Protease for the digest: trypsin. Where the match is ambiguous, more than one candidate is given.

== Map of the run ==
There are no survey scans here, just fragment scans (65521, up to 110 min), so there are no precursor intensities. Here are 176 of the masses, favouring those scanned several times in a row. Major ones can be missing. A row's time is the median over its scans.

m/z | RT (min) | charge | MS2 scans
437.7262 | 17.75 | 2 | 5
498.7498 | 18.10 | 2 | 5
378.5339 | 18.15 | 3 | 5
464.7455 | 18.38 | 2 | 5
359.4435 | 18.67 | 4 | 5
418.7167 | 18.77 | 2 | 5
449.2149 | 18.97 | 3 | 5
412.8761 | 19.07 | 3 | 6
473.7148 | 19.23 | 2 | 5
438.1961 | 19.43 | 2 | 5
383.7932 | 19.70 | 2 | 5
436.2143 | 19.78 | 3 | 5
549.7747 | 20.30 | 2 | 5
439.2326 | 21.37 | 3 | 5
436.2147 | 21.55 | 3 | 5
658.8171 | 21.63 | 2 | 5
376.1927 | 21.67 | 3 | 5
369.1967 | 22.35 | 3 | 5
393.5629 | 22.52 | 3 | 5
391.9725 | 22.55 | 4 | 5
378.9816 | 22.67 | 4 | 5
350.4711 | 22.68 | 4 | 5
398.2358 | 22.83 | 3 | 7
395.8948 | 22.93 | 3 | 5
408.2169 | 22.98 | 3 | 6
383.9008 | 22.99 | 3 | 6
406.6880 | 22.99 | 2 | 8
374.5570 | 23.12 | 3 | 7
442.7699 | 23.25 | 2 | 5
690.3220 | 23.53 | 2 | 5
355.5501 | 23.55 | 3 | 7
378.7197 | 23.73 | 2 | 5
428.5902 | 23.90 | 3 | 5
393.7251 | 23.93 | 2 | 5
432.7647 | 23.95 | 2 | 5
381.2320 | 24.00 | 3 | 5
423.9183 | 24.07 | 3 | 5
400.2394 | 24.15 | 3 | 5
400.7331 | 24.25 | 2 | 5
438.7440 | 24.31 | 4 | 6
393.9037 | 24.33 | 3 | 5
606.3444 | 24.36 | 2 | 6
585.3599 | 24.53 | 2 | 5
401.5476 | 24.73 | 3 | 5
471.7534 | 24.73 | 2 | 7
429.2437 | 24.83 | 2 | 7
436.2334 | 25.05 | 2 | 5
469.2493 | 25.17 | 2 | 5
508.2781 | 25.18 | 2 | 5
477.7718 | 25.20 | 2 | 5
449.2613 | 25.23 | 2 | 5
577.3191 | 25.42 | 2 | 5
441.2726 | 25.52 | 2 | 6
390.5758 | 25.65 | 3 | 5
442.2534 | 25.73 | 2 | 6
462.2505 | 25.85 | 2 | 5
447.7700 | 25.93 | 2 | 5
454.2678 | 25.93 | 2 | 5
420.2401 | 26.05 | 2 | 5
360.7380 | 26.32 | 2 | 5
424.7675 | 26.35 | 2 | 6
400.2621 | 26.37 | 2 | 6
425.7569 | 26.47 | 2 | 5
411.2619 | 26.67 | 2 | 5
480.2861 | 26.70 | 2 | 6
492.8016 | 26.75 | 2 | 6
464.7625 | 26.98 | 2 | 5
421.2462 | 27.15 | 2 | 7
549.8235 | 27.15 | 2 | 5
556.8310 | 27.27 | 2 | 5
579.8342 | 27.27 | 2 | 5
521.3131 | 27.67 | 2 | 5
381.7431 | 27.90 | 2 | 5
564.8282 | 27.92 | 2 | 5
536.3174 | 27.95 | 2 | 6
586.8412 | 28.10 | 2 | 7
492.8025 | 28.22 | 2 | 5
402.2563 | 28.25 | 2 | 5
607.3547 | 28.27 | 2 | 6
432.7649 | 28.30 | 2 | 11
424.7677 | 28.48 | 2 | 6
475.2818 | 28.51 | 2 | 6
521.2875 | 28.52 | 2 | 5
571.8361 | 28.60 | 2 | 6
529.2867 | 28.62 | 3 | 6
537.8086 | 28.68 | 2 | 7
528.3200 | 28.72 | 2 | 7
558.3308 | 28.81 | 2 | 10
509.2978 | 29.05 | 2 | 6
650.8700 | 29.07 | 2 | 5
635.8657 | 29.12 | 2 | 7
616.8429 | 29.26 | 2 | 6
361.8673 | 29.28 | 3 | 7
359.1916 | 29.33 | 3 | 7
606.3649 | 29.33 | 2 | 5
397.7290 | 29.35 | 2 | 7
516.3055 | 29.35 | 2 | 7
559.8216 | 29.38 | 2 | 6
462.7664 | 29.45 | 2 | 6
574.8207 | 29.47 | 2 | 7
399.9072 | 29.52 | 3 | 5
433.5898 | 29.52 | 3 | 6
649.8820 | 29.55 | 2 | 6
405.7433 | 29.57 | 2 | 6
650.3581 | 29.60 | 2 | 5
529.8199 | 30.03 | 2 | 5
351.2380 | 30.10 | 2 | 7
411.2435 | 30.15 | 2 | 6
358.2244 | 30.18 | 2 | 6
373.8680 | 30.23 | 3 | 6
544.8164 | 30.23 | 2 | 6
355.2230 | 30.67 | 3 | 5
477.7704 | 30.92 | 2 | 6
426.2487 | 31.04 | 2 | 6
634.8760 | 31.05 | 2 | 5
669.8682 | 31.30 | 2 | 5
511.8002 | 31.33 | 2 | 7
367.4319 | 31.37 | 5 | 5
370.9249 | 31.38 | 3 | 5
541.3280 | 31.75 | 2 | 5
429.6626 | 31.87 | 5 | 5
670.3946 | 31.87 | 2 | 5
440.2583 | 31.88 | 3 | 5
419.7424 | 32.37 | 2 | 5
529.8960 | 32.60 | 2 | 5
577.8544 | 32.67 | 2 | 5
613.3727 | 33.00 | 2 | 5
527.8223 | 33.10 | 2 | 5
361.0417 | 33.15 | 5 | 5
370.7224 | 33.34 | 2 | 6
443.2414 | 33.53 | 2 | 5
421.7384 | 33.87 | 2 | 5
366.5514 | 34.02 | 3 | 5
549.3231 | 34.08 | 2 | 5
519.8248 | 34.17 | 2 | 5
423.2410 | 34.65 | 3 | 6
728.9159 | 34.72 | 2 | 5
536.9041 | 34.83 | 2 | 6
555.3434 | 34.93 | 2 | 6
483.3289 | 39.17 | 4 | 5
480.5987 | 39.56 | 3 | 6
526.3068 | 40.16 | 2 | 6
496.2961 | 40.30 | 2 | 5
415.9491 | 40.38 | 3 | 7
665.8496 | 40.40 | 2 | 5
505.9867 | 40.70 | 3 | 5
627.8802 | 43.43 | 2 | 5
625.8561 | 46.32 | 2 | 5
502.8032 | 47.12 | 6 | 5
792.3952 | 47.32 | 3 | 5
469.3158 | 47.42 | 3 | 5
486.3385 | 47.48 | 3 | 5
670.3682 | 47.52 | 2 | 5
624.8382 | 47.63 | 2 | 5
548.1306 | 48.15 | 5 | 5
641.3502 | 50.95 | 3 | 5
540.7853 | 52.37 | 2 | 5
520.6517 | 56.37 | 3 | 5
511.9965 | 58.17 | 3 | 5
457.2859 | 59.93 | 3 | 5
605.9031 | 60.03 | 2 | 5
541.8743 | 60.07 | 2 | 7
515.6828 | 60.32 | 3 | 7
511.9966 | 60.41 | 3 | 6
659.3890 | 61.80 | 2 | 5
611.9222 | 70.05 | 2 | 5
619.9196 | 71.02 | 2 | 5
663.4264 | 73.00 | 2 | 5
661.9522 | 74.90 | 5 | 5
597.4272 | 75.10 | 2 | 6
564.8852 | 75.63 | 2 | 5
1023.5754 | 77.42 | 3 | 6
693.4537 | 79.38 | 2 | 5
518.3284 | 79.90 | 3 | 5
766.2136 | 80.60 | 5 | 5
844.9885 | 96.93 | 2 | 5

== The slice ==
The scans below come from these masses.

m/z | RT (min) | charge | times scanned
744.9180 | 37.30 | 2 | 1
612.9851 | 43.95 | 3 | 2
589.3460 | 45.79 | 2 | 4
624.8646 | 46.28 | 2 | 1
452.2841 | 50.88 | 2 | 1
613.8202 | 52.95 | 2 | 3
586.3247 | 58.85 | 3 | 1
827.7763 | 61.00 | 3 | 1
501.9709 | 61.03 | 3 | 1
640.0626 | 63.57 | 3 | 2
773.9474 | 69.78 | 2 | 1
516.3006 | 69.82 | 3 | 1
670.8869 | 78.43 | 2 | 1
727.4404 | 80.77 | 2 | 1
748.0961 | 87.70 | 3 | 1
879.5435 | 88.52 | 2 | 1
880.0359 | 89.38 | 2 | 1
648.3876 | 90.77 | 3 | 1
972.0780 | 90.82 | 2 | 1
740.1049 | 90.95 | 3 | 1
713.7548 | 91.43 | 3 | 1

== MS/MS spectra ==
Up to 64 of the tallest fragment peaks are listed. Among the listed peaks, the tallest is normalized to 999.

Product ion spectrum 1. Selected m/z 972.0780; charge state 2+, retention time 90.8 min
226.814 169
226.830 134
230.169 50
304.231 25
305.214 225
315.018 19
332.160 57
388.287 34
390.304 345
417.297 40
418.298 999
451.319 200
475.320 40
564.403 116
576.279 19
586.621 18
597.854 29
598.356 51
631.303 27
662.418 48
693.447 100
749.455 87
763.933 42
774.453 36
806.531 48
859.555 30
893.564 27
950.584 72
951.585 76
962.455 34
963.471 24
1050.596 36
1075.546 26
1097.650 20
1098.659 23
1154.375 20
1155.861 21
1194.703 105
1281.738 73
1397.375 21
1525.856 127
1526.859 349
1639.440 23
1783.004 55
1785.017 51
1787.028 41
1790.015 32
Matched peaks: 451.319 = y1 +K[TMTpro] | 564.403 = y2 +I | 693.447 = y3 +E | 806.531 = y4 +L | 893.564 = y5 +S | 950.584 = y6 +G | 1097.650 = y7 +F | 1194.703 = y8 +P | 597.854 = y8(2+) | 1281.738 = y9 +S | 1525.856 = y11 +PF | 418.298 = b1 +[TMTpro]-I | 662.418 = b3 +PF | 749.455 = b4 +S | 1050.596 = b7 +PFG | 390.304 = a1 | 332.160 = int. PFS | 576.279 = int. PFSPF | 305.214 = intact tag | 951.585 = y6 iso1 | 1098.659 = y7 iso1
Suggested sequence: [TMTpro]-IPFSPFGSLEIK[TMTpro]
Chance of being right: 99%
Runners-up: none

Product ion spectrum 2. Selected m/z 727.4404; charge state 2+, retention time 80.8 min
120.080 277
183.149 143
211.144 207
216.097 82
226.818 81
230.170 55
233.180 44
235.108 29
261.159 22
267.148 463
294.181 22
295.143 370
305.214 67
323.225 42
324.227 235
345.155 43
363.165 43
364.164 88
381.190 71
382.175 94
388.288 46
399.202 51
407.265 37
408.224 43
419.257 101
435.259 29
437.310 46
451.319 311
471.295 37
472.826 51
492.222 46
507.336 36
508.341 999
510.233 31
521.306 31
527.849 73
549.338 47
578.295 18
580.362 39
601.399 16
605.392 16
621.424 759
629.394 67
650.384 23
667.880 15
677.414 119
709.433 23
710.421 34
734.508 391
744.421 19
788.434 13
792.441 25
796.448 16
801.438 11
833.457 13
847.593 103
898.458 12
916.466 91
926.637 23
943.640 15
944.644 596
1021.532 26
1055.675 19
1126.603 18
Matched peaks: 451.319 = y1 +K[TMTpro] | 508.341 = y2 +G | 621.424 = y3 +L | 734.508 = y4 +L | 847.593 = y5 +L | 944.644 = y6 +P | 472.826 = y6(2+) | 295.143 = b2 +FF | 382.175 = b3 +S | 510.233 = b4 +Q | 833.457 = b7 +PLL | 1055.675 = y7-NH3 | 364.164 = b3-H2O | 492.222 = b4-H2O | 267.148 = a2 | 183.149 = int. PL-CO | 211.144 = int. PL | 216.097 = int. SQ | 235.108 = int. FS | 324.227 = int. PLL | 345.155 = int. FSQ-H2O | 363.165 = int. FSQ | 437.310 = int. PLLL | 120.080 = imm. F | 305.214 = intact tag
Suggested sequence: FFSQPLLLGK[TMTpro]
Chance of being right: 99%
Runners-up: none

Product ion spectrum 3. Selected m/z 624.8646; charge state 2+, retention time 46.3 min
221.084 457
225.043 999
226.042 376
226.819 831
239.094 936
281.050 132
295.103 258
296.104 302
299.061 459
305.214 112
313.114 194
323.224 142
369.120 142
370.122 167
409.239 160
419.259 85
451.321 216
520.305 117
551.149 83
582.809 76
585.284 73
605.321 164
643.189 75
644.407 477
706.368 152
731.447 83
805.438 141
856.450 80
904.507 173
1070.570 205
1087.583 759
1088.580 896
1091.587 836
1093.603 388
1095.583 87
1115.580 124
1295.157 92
Matched peaks: 644.407 = y6 | 419.259 = b1 +[TMTpro]-N | 605.321 = b3 +AD | 706.368 = b4 +T | 805.438 = b5 +V | 904.507 = b6 +V | 305.214 = intact tag
Suggested sequence: [TMTpro]-NADTVVIGR
Chance of being right: 90%
Runners-up: none

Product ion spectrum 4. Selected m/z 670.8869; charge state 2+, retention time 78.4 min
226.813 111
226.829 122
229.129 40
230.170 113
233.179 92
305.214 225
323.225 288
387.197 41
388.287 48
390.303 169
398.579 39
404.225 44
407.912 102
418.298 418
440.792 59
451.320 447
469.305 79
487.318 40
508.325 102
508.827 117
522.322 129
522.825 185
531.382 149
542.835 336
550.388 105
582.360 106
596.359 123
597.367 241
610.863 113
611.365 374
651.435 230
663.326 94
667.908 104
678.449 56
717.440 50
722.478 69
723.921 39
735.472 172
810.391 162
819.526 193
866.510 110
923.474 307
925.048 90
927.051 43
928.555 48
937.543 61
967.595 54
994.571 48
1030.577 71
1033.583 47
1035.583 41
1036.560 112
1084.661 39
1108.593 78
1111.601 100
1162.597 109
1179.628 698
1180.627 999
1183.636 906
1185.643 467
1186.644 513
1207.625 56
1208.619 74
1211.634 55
Matched peaks: 404.225 = y4 | 663.326 = y7 +GMA | 810.391 = y8 +F | 923.474 = y9 +L | 418.298 = b1 +[TMTpro]-I | 531.382 = b2 +L | 678.449 = b3 +F | 735.472 = b4 +G | 866.510 = b5 +M | 937.543 = b6 +A | 994.571 = b7 +G | 229.129 = y2-NH3 | 387.197 = y4-NH3 | 390.303 = a1 | 305.214 = intact tag
Suggested sequence: [TMTpro]-ILFGMAGTAR
Chance of being right: 99%
Runners-up: none

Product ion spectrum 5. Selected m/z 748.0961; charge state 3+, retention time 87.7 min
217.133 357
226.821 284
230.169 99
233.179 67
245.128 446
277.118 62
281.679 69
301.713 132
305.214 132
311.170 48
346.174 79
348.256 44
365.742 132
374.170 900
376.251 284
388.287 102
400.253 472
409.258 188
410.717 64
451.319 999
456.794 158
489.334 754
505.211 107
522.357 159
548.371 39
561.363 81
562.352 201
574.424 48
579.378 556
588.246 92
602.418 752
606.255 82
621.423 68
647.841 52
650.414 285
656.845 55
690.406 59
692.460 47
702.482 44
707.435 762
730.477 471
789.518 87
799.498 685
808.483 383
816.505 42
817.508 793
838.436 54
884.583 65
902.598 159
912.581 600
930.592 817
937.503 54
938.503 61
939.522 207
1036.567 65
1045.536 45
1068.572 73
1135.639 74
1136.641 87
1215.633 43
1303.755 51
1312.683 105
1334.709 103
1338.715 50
Matched peaks: 451.319 = y1 +K[TMTpro] | 579.378 = y2 +Q | 650.414 = y3 +A | 707.435 = y4 +G | 808.483 = y5 +T | 939.522 = y6 +M | 1068.572 = y7 +E | 1215.633 = y8 +F | 1312.683 = y9 +P | 656.845 = y9(2+) | 376.251 = b1 +[TMTpro]-A | 489.334 = b2 +L | 602.418 = b3 +L | 730.477 = b4 +Q | 817.508 = b5 +S | 930.592 = b6 +L | 1303.755 = b9 +PFE | 561.363 = y2-H2O | 562.352 = y2-NH3 | 281.679 = y2-NH3(2+) | 690.406 = y4-NH3 | 647.841 = y9-H2O(2+) | 799.498 = b5-H2O | 912.581 = b6-H2O | 348.256 = a1 | 574.424 = a3 | 702.482 = a4 | 789.518 = a5 | 902.598 = a6 | 217.133 = int. PF-CO | 245.128 = int. PF | 277.118 = int. FE | 374.170 = int. PFE | 505.211 = int. PFEM | 606.255 = int. PFEMT | 305.214 = intact tag
Suggested sequence: [TMTpro]-ALLQSLPFEMTGAQK[TMTpro]
Chance of being right: 99%
Runners-up: none
Likely co-fragmented peptide: [TMTpro]-QFGNSVVVPVFAAVAK[TMTpro], 3+, precursor 747.78. Ions: 522.357 = y2 | 621.423 = y3 | 692.460 = y4 | 838.436 = b5 | 937.503 = b6 | 1036.567 = b7 | 1135.639 = b8

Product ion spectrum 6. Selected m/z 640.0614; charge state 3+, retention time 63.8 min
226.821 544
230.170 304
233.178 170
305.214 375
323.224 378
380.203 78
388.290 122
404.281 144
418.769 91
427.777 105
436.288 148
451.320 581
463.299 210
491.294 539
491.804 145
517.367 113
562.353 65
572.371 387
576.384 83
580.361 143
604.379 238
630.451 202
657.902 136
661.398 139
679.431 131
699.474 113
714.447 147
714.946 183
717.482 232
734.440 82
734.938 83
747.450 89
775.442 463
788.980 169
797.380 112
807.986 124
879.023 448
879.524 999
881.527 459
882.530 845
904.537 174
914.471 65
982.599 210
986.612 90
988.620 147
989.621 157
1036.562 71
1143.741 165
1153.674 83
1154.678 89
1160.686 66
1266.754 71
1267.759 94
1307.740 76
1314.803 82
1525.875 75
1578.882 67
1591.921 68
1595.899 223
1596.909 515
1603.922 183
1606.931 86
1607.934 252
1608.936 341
Matched peaks: 451.320 = y1 +K[TMTpro] | 1143.741 = y4 +PYK[TMTpro] | 572.371 = y4(2+) | 1314.803 = y6 +GN | 657.902 = y6(2+) | 714.447 = y7(2+) +I | 491.294 = b1 +[TMTpro]-W | 604.379 = b2 +I | 661.398 = b3 +G | 775.442 = b4 +N | 734.440 = b7(2+) +PYK[TMTpro] | 463.299 = a1 | 576.384 = a2 | 747.450 = a4 | 305.214 = intact tag | 714.946 = y7(2+) iso1 | 734.938 = b7(2+) iso1
Suggested sequence: [TMTpro]-WIGNPYK[TMTpro]K[TMTpro]
Chance of being right: 98%
Runners-up: none

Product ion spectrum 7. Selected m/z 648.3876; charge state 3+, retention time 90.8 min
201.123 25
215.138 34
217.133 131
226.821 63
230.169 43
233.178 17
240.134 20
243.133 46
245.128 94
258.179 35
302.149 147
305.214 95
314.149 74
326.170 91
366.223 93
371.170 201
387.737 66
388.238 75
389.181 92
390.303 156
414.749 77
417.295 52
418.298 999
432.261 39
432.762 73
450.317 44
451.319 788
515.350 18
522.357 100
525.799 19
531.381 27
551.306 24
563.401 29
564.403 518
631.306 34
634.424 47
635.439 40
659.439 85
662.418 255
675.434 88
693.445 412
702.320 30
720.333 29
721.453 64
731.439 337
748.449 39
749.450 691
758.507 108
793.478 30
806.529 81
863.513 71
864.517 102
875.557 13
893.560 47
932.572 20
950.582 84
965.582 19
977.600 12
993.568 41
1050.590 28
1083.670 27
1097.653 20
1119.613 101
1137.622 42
The same neutral mass as scan 1, in a different charge state and at about the same time. Recurring here: scan 1's b7, y1, y2, y3, y4, y5, y6 and y7.
Matched peaks: 451.319 = y1 +K[TMTpro] | 564.403 = y2 +I | 693.445 = y3 +E | 806.529 = y4 +L | 893.560 = y5 +S | 950.582 = y6 +G | 1097.653 = y7 +F | 418.298 = b1 +[TMTpro]-I | 515.350 = b2 +P | 662.418 = b3 +F | 749.450 = b4 +S | 993.568 = b6 +PF | 1050.590 = b7 +G | 1137.622 = b8 +S | 675.434 = y3-H2O | 875.557 = y5-H2O | 932.572 = y6-H2O | 731.439 = b4-H2O | 1119.613 = b8-H2O | 390.303 = a1 | 634.424 = a3 | 721.453 = a4 | 965.582 = a6 | 201.123 = int. SL | 215.138 = int. LE-CO | 217.133 = int. PF-CO | 243.133 = int. LE | 245.128 = int. PF | 302.149 = int. PFG | 389.181 = int. SPFG | 631.306 = int. PFGSLE | 305.214 = intact tag
Suggested sequence: [TMTpro]-IPFSPFGSLEIK[TMTpro]
Chance of being right: 99%
Runners-up: none

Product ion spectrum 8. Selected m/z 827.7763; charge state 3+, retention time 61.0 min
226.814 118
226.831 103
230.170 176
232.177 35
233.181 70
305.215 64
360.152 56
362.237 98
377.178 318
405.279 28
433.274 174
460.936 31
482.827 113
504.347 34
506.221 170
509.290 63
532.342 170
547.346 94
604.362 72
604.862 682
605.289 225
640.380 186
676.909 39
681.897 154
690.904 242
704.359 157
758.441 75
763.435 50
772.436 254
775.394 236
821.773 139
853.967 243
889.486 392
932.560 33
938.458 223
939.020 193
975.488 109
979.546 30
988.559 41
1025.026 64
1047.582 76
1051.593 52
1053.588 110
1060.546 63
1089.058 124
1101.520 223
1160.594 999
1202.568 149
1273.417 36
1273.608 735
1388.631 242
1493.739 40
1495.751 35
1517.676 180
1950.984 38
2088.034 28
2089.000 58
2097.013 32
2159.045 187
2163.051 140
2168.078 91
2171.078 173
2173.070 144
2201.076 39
Matched peaks: 377.178 = y3 +SDR | 506.221 = y4 +E | 605.289 = y5 +V | 704.359 = y6 +V | 775.394 = y7 +A | 938.458 = y8 +Y | 1101.520 = y9 +Y | 1202.568 = y10 +T | 1273.608 = y11 +A | 1388.631 = y12 +D | 1517.676 = y13 +E | 975.488 = y14(2+) +K[TMTpro] | 1025.026 = y15(2+) +V | 1060.546 = y16(2+) +A | 362.237 = b1 +[TMTpro]-G | 433.274 = b2 +A | 532.342 = b3 +V | 482.827 = b4(2+) +K[TMTpro] | 547.346 = b5(2+) +E | 604.862 = b6(2+) +D | 640.380 = b7(2+) +A | 690.904 = b8(2+) +T | 772.436 = b9(2+) +Y | 853.967 = b10(2+) +Y | 889.486 = b11(2+) +A | 939.020 = b12(2+) +V | 988.559 = b13(2+) +V | 360.152 = y3-NH3 | 681.897 = b8-H2O(2+) | 763.435 = b9-H2O(2+) | 979.546 = b13-H2O(2+) | 405.279 = a2 | 504.347 = a3 | 821.773 = parent-H2O(3+) | 305.215 = intact tag
Suggested sequence: [TMTpro]-GAVK[TMTpro]EDATYYAVVESDR
Chance of being right: 99%
Runners-up: none

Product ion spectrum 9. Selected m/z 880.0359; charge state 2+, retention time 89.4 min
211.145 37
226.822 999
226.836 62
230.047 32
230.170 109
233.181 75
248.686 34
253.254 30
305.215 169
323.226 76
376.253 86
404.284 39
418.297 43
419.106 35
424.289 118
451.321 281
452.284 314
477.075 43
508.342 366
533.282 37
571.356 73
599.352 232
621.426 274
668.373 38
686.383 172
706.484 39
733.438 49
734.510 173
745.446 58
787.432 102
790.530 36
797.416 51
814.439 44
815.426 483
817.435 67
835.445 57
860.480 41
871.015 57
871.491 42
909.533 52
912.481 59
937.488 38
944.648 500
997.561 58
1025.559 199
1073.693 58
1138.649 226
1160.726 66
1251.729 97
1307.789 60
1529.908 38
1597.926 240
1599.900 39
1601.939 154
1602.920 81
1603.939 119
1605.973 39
Compared with scan 2, the neutral mass is about 305.19 Da heavier. Shared peaks include scan 2's y1, y2, y3, y4 and y6. Shifted by that mass: that scan's b4 to 815.426, b7 to 1138.649.
Matched peaks: 451.321 = y1 +K[TMTpro] | 508.342 = y2 +G | 621.426 = y3 +L | 734.510 = y4 +L | 944.648 = y6 +PL | 1073.693 = y7 +Q[Deamidated] | 1160.726 = y8 +S | 1307.789 = y9 +F | 452.284 = b1 +[TMTpro]-F | 599.352 = b2 +F | 686.383 = b3 +S | 815.426 = b4 +Q[Deamidated] | 912.481 = b5 +P | 1025.559 = b6 +L | 1138.649 = b7 +L | 1251.729 = b8 +L | 668.373 = b3-H2O | 797.416 = b4-H2O | 424.289 = a1 | 571.356 = a2 | 787.432 = a4 | 211.145 = int. PL | 305.215 = intact tag
Suggested sequence: [TMTpro]-FFSQ[Deamidated]PLLLGK[TMTpro]
Chance of being right: 99%
Runners-up: none

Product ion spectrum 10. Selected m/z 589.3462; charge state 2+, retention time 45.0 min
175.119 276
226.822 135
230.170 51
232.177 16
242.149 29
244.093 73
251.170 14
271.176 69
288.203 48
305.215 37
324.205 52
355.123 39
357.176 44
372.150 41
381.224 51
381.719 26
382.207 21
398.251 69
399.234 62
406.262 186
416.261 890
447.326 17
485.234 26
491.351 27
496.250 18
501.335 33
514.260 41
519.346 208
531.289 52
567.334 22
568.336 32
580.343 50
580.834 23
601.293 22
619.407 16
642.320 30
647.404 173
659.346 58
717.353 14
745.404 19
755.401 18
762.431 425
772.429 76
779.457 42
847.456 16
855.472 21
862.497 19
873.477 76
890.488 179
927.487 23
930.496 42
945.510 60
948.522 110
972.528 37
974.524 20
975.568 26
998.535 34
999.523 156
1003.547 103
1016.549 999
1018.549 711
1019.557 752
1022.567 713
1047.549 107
Matched peaks: 175.119 = y1 +R | 288.203 = y2 +L | 416.261 = y3 +Q | 531.289 = y4 +D | 659.346 = y5 +Q | 772.429 = y6 +I | 406.262 = b1 +[TMTpro]-T | 519.346 = b2 +I | 647.404 = b3 +Q | 762.431 = b4 +D | 890.488 = b5 +Q | 271.176 = y2-NH3 | 398.251 = y3-H2O | 399.234 = y3-NH3 | 514.260 = y4-NH3 | 642.320 = y5-NH3 | 755.401 = y6-NH3 | 501.335 = b2-H2O | 745.404 = b4-NH3 | 491.351 = a2 | 619.407 = a3 | 862.497 = a5 | 580.343 = parent-H2O(2+) | 580.834 = parent-NH3(2+) | 357.176 = int. IQD | 372.150 = int. QDQ | 485.234 = int. IQDQ | 305.215 = intact tag
Suggested sequence: [TMTpro]-TIQDQLR
Chance of being right: 99%
Runners-up: none

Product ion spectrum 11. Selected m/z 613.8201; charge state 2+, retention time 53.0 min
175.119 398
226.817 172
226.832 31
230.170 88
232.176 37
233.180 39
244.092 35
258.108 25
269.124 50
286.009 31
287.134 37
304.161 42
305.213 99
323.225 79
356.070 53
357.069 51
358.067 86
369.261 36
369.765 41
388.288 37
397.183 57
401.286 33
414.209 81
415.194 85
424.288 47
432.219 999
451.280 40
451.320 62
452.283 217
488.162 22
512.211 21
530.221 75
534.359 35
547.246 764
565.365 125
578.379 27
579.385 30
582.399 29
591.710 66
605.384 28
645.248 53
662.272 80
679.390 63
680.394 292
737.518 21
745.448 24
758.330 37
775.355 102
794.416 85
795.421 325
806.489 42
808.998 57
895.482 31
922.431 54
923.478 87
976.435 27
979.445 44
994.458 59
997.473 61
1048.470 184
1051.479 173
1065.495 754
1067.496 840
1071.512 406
Matched peaks: 175.119 = y1 +R | 304.161 = y2 +E | 432.219 = y3 +Q | 547.246 = y4 +D | 662.272 = y5 +D | 775.355 = y6 +L | 452.283 = b1 +[TMTpro]-F | 565.365 = b2 +L | 680.394 = b3 +D | 795.421 = b4 +D | 923.478 = b5 +Q | 287.134 = y2-NH3 | 414.209 = y3-H2O | 415.194 = y3-NH3 | 530.221 = y4-NH3 | 645.248 = y5-NH3 | 758.330 = y6-NH3 | 424.288 = a1 | 895.482 = a5 | 244.092 = int. DQ | 258.108 = int. QE | 488.162 = int. DDQE | 305.213 = intact tag
Suggested sequence: [TMTpro]-FLDDQER
Chance of being right: 99%
Runners-up: none

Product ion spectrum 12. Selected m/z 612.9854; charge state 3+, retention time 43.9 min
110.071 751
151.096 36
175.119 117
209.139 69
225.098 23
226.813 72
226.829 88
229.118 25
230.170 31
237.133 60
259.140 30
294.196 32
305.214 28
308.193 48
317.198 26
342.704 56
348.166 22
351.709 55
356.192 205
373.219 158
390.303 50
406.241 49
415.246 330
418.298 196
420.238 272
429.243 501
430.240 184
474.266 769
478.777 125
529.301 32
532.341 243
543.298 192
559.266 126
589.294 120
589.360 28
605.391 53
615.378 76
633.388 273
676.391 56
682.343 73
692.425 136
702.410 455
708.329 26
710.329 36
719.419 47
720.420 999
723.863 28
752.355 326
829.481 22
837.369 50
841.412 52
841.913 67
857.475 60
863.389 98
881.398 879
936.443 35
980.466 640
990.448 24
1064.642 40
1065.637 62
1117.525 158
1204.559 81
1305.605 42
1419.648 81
Matched peaks: 175.119 = y1 +R | 373.219 = y3 +PT | 474.266 = y4 +T | 589.294 = y5 +D | 752.355 = y6 +Y | 881.398 = y7 +E | 980.466 = y8 +V | 1117.525 = y9 +H | 559.266 = y9(2+) | 1204.559 = y10 +S | 1305.605 = y11 +T | 1419.648 = y12 +N | 710.329 = y12(2+) | 418.298 = b1 +[TMTpro]-I | 532.341 = b2 +N | 633.388 = b3 +T | 720.420 = b4 +S | 857.475 = b5 +H | 429.243 = b5(2+) | 478.777 = b6(2+) +V | 543.298 = b7(2+) +E | 682.343 = b9(2+) +YD | 259.140 = y2-NH3 | 356.192 = y3-NH3 | 863.389 = y7-H2O | 615.378 = b3-H2O | 702.410 = b4-H2O | 420.238 = b5-H2O(2+) | 723.863 = b10-H2O(2+) | 390.303 = a1 | 605.391 = a3 | 692.425 = a4 | 829.481 = a5 | 209.139 = int. HV-CO | 225.098 = int. SH | 229.118 = int. VE | 237.133 = int. HV | 110.071 = imm. H | 305.214 = intact tag
Suggested sequence: [TMTpro]-INTSHVEYDTPTR
Chance of being right: 99%
Runners-up: none

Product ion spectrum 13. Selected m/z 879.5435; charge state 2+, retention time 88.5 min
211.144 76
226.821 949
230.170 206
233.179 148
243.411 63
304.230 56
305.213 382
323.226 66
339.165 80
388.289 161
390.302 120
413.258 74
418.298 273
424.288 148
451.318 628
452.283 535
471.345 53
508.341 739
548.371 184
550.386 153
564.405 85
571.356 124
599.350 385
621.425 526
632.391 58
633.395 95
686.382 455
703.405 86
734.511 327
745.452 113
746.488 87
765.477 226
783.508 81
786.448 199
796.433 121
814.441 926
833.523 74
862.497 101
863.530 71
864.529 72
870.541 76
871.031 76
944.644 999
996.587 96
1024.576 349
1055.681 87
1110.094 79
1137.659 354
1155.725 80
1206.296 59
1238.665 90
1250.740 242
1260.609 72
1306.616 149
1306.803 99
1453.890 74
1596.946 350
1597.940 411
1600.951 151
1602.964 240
Compared with scan 2, the neutral mass is about 304.21 Da heavier. The peaks in common include scan 2's y1, y2, y3, y4 and y6. Moved by the same mass: scan 2's b2 to 599.350, b3 to 686.382, b4 to 814.441, b7 to 1137.659.
Matched peaks: 451.318 = y1 +K[TMTpro] | 508.341 = y2 +G | 621.425 = y3 +L | 734.511 = y4 +L | 944.644 = y6 +PL | 1306.803 = y9 +FSQ | 452.283 = b1 +[TMTpro]-F | 599.350 = b2 +F | 686.382 = b3 +S | 814.441 = b4 +Q | 1024.576 = b6 +PL | 1137.659 = b7 +L | 1250.740 = b8 +L | 1055.681 = y7-NH3 | 796.433 = b4-H2O | 424.288 = a1 | 571.356 = a2 | 786.448 = a4 | 996.587 = a6 | 870.541 = parent-H2O(2+) | 871.031 = parent-NH3(2+) | 211.144 = int. PL | 305.213 = intact tag
Suggested sequence: [TMTpro]-FFSQPLLLGK[TMTpro]
Chance of being right: 99%
Runners-up: none

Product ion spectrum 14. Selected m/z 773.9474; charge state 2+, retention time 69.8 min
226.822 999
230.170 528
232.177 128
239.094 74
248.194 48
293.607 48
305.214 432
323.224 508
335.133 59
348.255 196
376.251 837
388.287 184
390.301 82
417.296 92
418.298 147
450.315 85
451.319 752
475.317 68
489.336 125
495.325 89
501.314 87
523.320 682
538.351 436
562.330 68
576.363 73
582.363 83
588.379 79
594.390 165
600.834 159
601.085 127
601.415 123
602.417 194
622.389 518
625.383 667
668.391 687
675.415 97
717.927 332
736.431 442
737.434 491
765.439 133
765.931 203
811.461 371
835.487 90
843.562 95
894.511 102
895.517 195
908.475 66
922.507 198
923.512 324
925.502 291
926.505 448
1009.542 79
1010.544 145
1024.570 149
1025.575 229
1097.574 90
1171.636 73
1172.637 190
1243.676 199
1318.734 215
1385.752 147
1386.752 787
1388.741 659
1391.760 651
Matched peaks: 451.319 = y1 +K[TMTpro] | 538.351 = y2 +S | 625.383 = y3 +S | 811.461 = y4 +W | 925.502 = y5 +N | 1024.570 = y6 +V | 1171.636 = y7 +F | 376.251 = b1 +[TMTpro]-A | 523.320 = b2 +F | 622.389 = b3 +V | 736.431 = b4 +N | 922.507 = b5 +W | 1009.542 = b6 +S | 908.475 = y5-NH3 | 348.255 = a1 | 495.325 = a2 | 594.390 = a3 | 894.511 = a5 | 765.439 = parent-NH3(2+) | 305.214 = intact tag
Suggested sequence: [TMTpro]-AFVNWSSK[TMTpro]
Chance of being right: 99%
Runners-up: none

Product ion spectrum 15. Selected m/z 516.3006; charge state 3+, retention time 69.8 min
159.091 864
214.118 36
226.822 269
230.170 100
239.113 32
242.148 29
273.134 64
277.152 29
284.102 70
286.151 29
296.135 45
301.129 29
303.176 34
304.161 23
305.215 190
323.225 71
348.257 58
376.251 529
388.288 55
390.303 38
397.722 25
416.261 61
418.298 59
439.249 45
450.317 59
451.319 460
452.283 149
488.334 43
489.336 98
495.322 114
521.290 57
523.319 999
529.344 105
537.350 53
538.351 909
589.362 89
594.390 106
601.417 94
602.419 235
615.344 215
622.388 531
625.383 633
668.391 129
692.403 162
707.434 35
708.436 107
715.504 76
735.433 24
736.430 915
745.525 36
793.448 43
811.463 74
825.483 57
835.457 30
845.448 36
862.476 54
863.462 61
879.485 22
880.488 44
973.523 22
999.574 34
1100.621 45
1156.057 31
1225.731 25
Same neutral mass as scan 14, at another charge and at about the same time. The peaks in common include scan 14's b1, b2, b3, b4, y1, y2, y3 and y4.
Matched peaks: 451.319 = y1 +K[TMTpro] | 538.351 = y2 +S | 625.383 = y3 +S | 811.463 = y4 +W | 376.251 = b1 +[TMTpro]-A | 523.319 = b2 +F | 622.388 = b3 +V | 736.430 = b4 +N | 793.448 = y4-H2O | 397.722 = y4-NH3(2+) | 348.257 = a1 | 495.322 = a2 | 594.390 = a3 | 708.436 = a4 | 214.118 = int. VN | 273.134 = int. NW-CO | 301.129 = int. NW | 159.091 = imm. W | 305.215 = intact tag
Suggested sequence: [TMTpro]-AFVNWSSK[TMTpro]
Chance of being right: 99%
Runners-up: none
Likely co-fragmented peptide: [TMTpro]-FYPLHTGHIYLIQR, 4+, precursor 516.29. Ions: 303.176 = y2 | 416.261 = y3 | 529.344 = y4 | 615.344 = b2 | 692.403 = y5 | 825.483 = b4 | 999.574 = y8 | 1100.621 = y9

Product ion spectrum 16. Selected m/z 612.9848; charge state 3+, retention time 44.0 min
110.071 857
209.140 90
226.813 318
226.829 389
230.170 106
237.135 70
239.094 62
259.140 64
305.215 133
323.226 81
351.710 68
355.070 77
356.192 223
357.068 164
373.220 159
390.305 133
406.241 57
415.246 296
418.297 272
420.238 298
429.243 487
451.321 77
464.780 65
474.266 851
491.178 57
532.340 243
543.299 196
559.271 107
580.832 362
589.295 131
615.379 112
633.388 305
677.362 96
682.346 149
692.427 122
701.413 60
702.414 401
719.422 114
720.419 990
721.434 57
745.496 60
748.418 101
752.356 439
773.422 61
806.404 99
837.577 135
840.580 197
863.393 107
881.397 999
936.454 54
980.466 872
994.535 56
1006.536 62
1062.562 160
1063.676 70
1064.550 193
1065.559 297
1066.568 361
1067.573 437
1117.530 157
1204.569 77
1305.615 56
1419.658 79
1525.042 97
The same precursor as scan 12 and at about the same time. Shared peaks include that scan's y6, y7, y8, y9, y9(2+), y10, y11 and y12.
Matched peaks: 373.220 = y3 +PTR | 474.266 = y4 +T | 589.295 = y5 +D | 752.356 = y6 +Y | 881.397 = y7 +E | 980.466 = y8 +V | 1117.530 = y9 +H | 559.271 = y9(2+) | 1204.569 = y10 +S | 1305.615 = y11 +T | 1419.658 = y12 +N | 418.297 = b1 +[TMTpro]-I | 532.340 = b2 +N | 633.388 = b3 +T | 720.419 = b4 +S | 429.243 = b5(2+) +H | 543.299 = b7(2+) +VE | 682.346 = b9(2+) +YD | 259.140 = y2-NH3 | 356.192 = y3-NH3 | 863.393 = y7-H2O | 615.379 = b3-H2O | 702.414 = b4-H2O | 420.238 = b5-H2O(2+) | 1067.573 = b7-H2O | 390.305 = a1 | 692.427 = a4 | 209.140 = int. HV-CO | 237.135 = int. HV | 110.071 = imm. H | 305.215 = intact tag
Suggested sequence: [TMTpro]-INTSHVEYDTPTR
Chance of being right: 99%
Runners-up: none

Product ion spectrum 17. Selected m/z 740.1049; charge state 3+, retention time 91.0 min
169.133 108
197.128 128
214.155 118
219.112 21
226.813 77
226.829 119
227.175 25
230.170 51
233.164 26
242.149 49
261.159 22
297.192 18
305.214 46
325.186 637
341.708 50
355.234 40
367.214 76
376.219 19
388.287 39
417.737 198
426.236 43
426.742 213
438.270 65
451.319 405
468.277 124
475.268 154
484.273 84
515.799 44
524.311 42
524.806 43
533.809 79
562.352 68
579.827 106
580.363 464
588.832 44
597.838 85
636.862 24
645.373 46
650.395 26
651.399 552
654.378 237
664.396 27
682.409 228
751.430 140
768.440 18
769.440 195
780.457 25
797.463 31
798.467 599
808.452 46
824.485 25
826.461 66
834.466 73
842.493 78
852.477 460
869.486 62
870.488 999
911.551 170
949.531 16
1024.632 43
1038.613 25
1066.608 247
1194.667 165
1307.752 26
Matched peaks: 451.319 = y1 +K[TMTpro] | 580.363 = y2 +E | 651.399 = y3 +A | 798.467 = y4 +F | 911.551 = y5 +L | 1024.632 = y6 +L | 468.277 = b1 +[TMTpro]-Y | 682.409 = b3 +LT | 769.440 = b4 +S | 870.488 = b5 +T | 1066.608 = b7 +PV | 1194.667 = b8 +Q | 1307.752 = b9 +L | 562.352 = y2-H2O | 780.457 = y4-H2O | 664.396 = b3-H2O | 751.430 = b4-H2O | 852.477 = b5-H2O | 949.531 = b6-H2O | 842.493 = a5 | 1038.613 = a7 | 169.133 = int. PV-CO | 197.128 = int. PV | 214.155 = int. QL-CO | 219.112 = int. FA | 227.175 = int. LL | 233.164 = int. LF-CO | 242.149 = int. QL | 261.159 = int. LF | 325.186 = int. PVQ | 355.234 = int. QLL | 426.236 = int. TPVQ | 438.270 = int. PVQL | 305.214 = intact tag
Suggested sequence: [TMTpro]-YLTSTPVQLLFAEK[TMTpro]
Chance of being right: 99%
Runners-up: none

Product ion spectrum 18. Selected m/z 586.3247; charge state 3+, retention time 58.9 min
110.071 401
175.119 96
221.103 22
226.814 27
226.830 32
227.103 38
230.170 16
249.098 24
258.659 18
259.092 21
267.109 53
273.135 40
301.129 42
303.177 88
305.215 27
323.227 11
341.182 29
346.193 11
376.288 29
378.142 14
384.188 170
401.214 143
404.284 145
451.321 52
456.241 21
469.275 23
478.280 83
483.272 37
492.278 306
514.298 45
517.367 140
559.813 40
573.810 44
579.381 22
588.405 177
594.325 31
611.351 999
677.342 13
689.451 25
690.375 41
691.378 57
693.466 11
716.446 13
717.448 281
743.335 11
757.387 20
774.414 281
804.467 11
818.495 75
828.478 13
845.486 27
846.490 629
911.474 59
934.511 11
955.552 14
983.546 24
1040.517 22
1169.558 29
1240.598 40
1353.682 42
Matched peaks: 175.119 = y1 +R | 401.214 = y3 +PE | 514.298 = y4 +L | 611.351 = y5 +P | 774.414 = y6 +Y | 911.474 = y7 +H | 456.241 = y7(2+) | 1040.517 = y8 +E | 1169.558 = y9 +E | 1240.598 = y10 +A | 1353.682 = y11 +L | 677.342 = y11(2+) | 404.284 = b1 +[TMTpro]-V | 517.367 = b2 +L | 588.405 = b3 +A | 717.448 = b4 +E | 846.490 = b5 +E | 983.546 = b6 +H | 492.278 = b6(2+) | 573.810 = b7(2+) +Y | 384.188 = y3-NH3 | 594.325 = y5-NH3 | 757.387 = y6-NH3 | 828.478 = b5-H2O | 483.272 = b6-H2O(2+) | 376.288 = a1 | 689.451 = a4 | 818.495 = a5 | 955.552 = a6 | 227.103 = int. PE | 249.098 = int. EH-H2O | 259.092 = int. EE | 267.109 = int. EH | 273.135 = int. HY-CO | 301.129 = int. HY | 110.071 = imm. H | 305.215 = intact tag
Suggested sequence: [TMTpro]-VLAEEHYPLPER
Chance of being right: 99%
Runners-up: none

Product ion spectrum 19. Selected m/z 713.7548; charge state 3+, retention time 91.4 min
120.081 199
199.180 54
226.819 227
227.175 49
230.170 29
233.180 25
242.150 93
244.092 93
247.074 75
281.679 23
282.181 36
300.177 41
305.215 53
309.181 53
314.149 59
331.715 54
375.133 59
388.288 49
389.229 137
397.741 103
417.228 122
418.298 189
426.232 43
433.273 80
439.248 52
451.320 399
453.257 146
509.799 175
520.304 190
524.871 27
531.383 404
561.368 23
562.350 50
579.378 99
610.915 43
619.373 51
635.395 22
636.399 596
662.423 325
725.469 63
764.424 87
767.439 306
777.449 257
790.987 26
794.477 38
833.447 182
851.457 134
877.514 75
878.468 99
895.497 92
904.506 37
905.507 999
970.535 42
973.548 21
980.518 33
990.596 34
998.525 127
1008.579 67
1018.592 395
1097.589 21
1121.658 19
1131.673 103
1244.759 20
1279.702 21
Matched peaks: 451.320 = y1 +K[TMTpro] | 579.378 = y2 +Q | 636.399 = y3 +G | 767.439 = y4 +M | 895.497 = y5 +Q | 1008.579 = y6 +L | 1121.658 = y7 +I | 418.298 = b1 +[TMTpro]-L | 531.383 = b2 +I | 662.423 = b3 +M | 777.449 = b4 +D | 905.507 = b5 +Q | 1018.592 = b6 +I | 1131.673 = b7 +I | 1244.759 = b8 +L | 561.368 = y2-H2O | 562.350 = y2-NH3 | 281.679 = y2-NH3(2+) | 619.373 = y3-NH3 | 878.468 = y5-NH3 | 877.514 = a5 | 990.596 = a6 | 199.180 = int. II-CO | 227.175 = int. II | 242.150 = int. QI | 244.092 = int. DQ | 247.074 = int. MD | 375.133 = int. MDQ | 305.215 = intact tag
Suggested sequence: [TMTpro]-LIMDQIILQMGQK[TMTpro]
Chance of being right: 99%
Runners-up: none

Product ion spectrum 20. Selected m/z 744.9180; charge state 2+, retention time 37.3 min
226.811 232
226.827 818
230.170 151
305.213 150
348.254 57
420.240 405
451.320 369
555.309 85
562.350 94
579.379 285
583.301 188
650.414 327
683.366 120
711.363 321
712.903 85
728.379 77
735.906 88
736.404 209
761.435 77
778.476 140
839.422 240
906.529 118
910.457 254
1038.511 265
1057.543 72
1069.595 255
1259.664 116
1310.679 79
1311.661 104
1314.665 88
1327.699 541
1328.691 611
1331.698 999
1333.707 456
Matched peaks: 451.320 = y1 +K[TMTpro] | 579.379 = y2 +Q | 650.414 = y3 +A | 778.476 = y4 +Q | 906.529 = y5 +Q | 1069.595 = y6 +Y | 420.240 = b1 +[TMTpro]-D | 583.301 = b2 +Y | 711.363 = b3 +Q | 839.422 = b4 +Q | 910.457 = b5 +A | 1038.511 = b6 +Q | 562.350 = y2-NH3 | 555.309 = a2 | 683.366 = a3 | 735.906 = parent-H2O(2+) | 736.404 = parent-NH3(2+) | 305.213 = intact tag
Suggested sequence: [TMTpro]-DYQQAQK[TMTpro]
Chance of being right: 99%
Runners-up: none

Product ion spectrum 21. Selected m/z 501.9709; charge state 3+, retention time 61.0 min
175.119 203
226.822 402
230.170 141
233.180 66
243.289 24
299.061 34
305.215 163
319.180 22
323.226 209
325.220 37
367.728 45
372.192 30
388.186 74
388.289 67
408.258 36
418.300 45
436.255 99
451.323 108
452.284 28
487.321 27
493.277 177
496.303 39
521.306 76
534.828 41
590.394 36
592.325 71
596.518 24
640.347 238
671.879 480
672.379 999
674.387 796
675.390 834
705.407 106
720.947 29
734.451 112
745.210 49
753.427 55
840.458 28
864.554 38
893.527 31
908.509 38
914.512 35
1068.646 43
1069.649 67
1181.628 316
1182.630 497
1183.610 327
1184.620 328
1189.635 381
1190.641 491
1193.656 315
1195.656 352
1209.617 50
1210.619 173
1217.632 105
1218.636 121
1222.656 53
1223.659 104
Matched peaks: 175.119 = y1 +R | 864.554 = y5 | 1068.646 = y7 +GF | 534.828 = y7(2+) | 436.255 = b1 +[TMTpro]-M | 493.277 = b2 +G | 640.347 = b3 +F | 753.427 = b4 +L | 840.458 = b5 +S | 590.394 = y2-NH3 | 734.451 = y4-NH3 | 367.728 = y4-NH3(2+) | 408.258 = a1 | 305.215 = intact tag
Suggested sequence: [TMTpro]-MGFLSGK[TMTpro]R
Chance of being right: 90%
Runners-up: none

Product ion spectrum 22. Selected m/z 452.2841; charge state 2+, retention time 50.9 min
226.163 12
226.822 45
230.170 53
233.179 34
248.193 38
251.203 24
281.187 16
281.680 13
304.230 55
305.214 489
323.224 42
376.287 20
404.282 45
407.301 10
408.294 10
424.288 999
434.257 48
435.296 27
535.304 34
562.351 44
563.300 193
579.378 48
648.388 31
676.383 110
Matched peaks: none made
Suggested sequence: no peptide assigned

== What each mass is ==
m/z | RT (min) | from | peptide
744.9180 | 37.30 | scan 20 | [TMTpro]-DYQQAQK[TMTpro]
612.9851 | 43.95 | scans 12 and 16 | [TMTpro]-INTSHVEYDTPTR
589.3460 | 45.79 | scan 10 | [TMTpro]-TIQDQLR
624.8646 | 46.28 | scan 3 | [TMTpro]-NADTVVIGR
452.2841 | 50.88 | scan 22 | no label
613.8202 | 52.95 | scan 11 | [TMTpro]-FLDDQER
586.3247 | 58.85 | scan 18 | [TMTpro]-VLAEEHYPLPER
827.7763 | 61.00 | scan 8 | [TMTpro]-GAVK[TMTpro]EDATYYAVVESDR
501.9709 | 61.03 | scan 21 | [TMTpro]-MGFLSGK[TMTpro]R
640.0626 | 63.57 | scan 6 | [TMTpro]-WIGNPYK[TMTpro]K[TMTpro]
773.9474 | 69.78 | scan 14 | [TMTpro]-AFVNWSSK[TMTpro]
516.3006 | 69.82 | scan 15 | [TMTpro]-AFVNWSSK[TMTpro]
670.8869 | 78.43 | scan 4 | [TMTpro]-ILFGMAGTAR
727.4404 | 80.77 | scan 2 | FFSQPLLLGK[TMTpro]
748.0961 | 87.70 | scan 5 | [TMTpro]-ALLQSLPFEMTGAQK[TMTpro]
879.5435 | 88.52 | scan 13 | [TMTpro]-FFSQPLLLGK[TMTpro]
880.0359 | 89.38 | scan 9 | [TMTpro]-FFSQ[Deamidated]PLLLGK[TMTpro]
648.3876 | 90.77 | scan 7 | [TMTpro]-IPFSPFGSLEIK[TMTpro]
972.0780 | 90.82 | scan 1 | [TMTpro]-IPFSPFGSLEIK[TMTpro]
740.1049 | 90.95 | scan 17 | [TMTpro]-YLTSTPVQLLFAEK[TMTpro]
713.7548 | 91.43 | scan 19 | [TMTpro]-LIMDQIILQMGQK[TMTpro]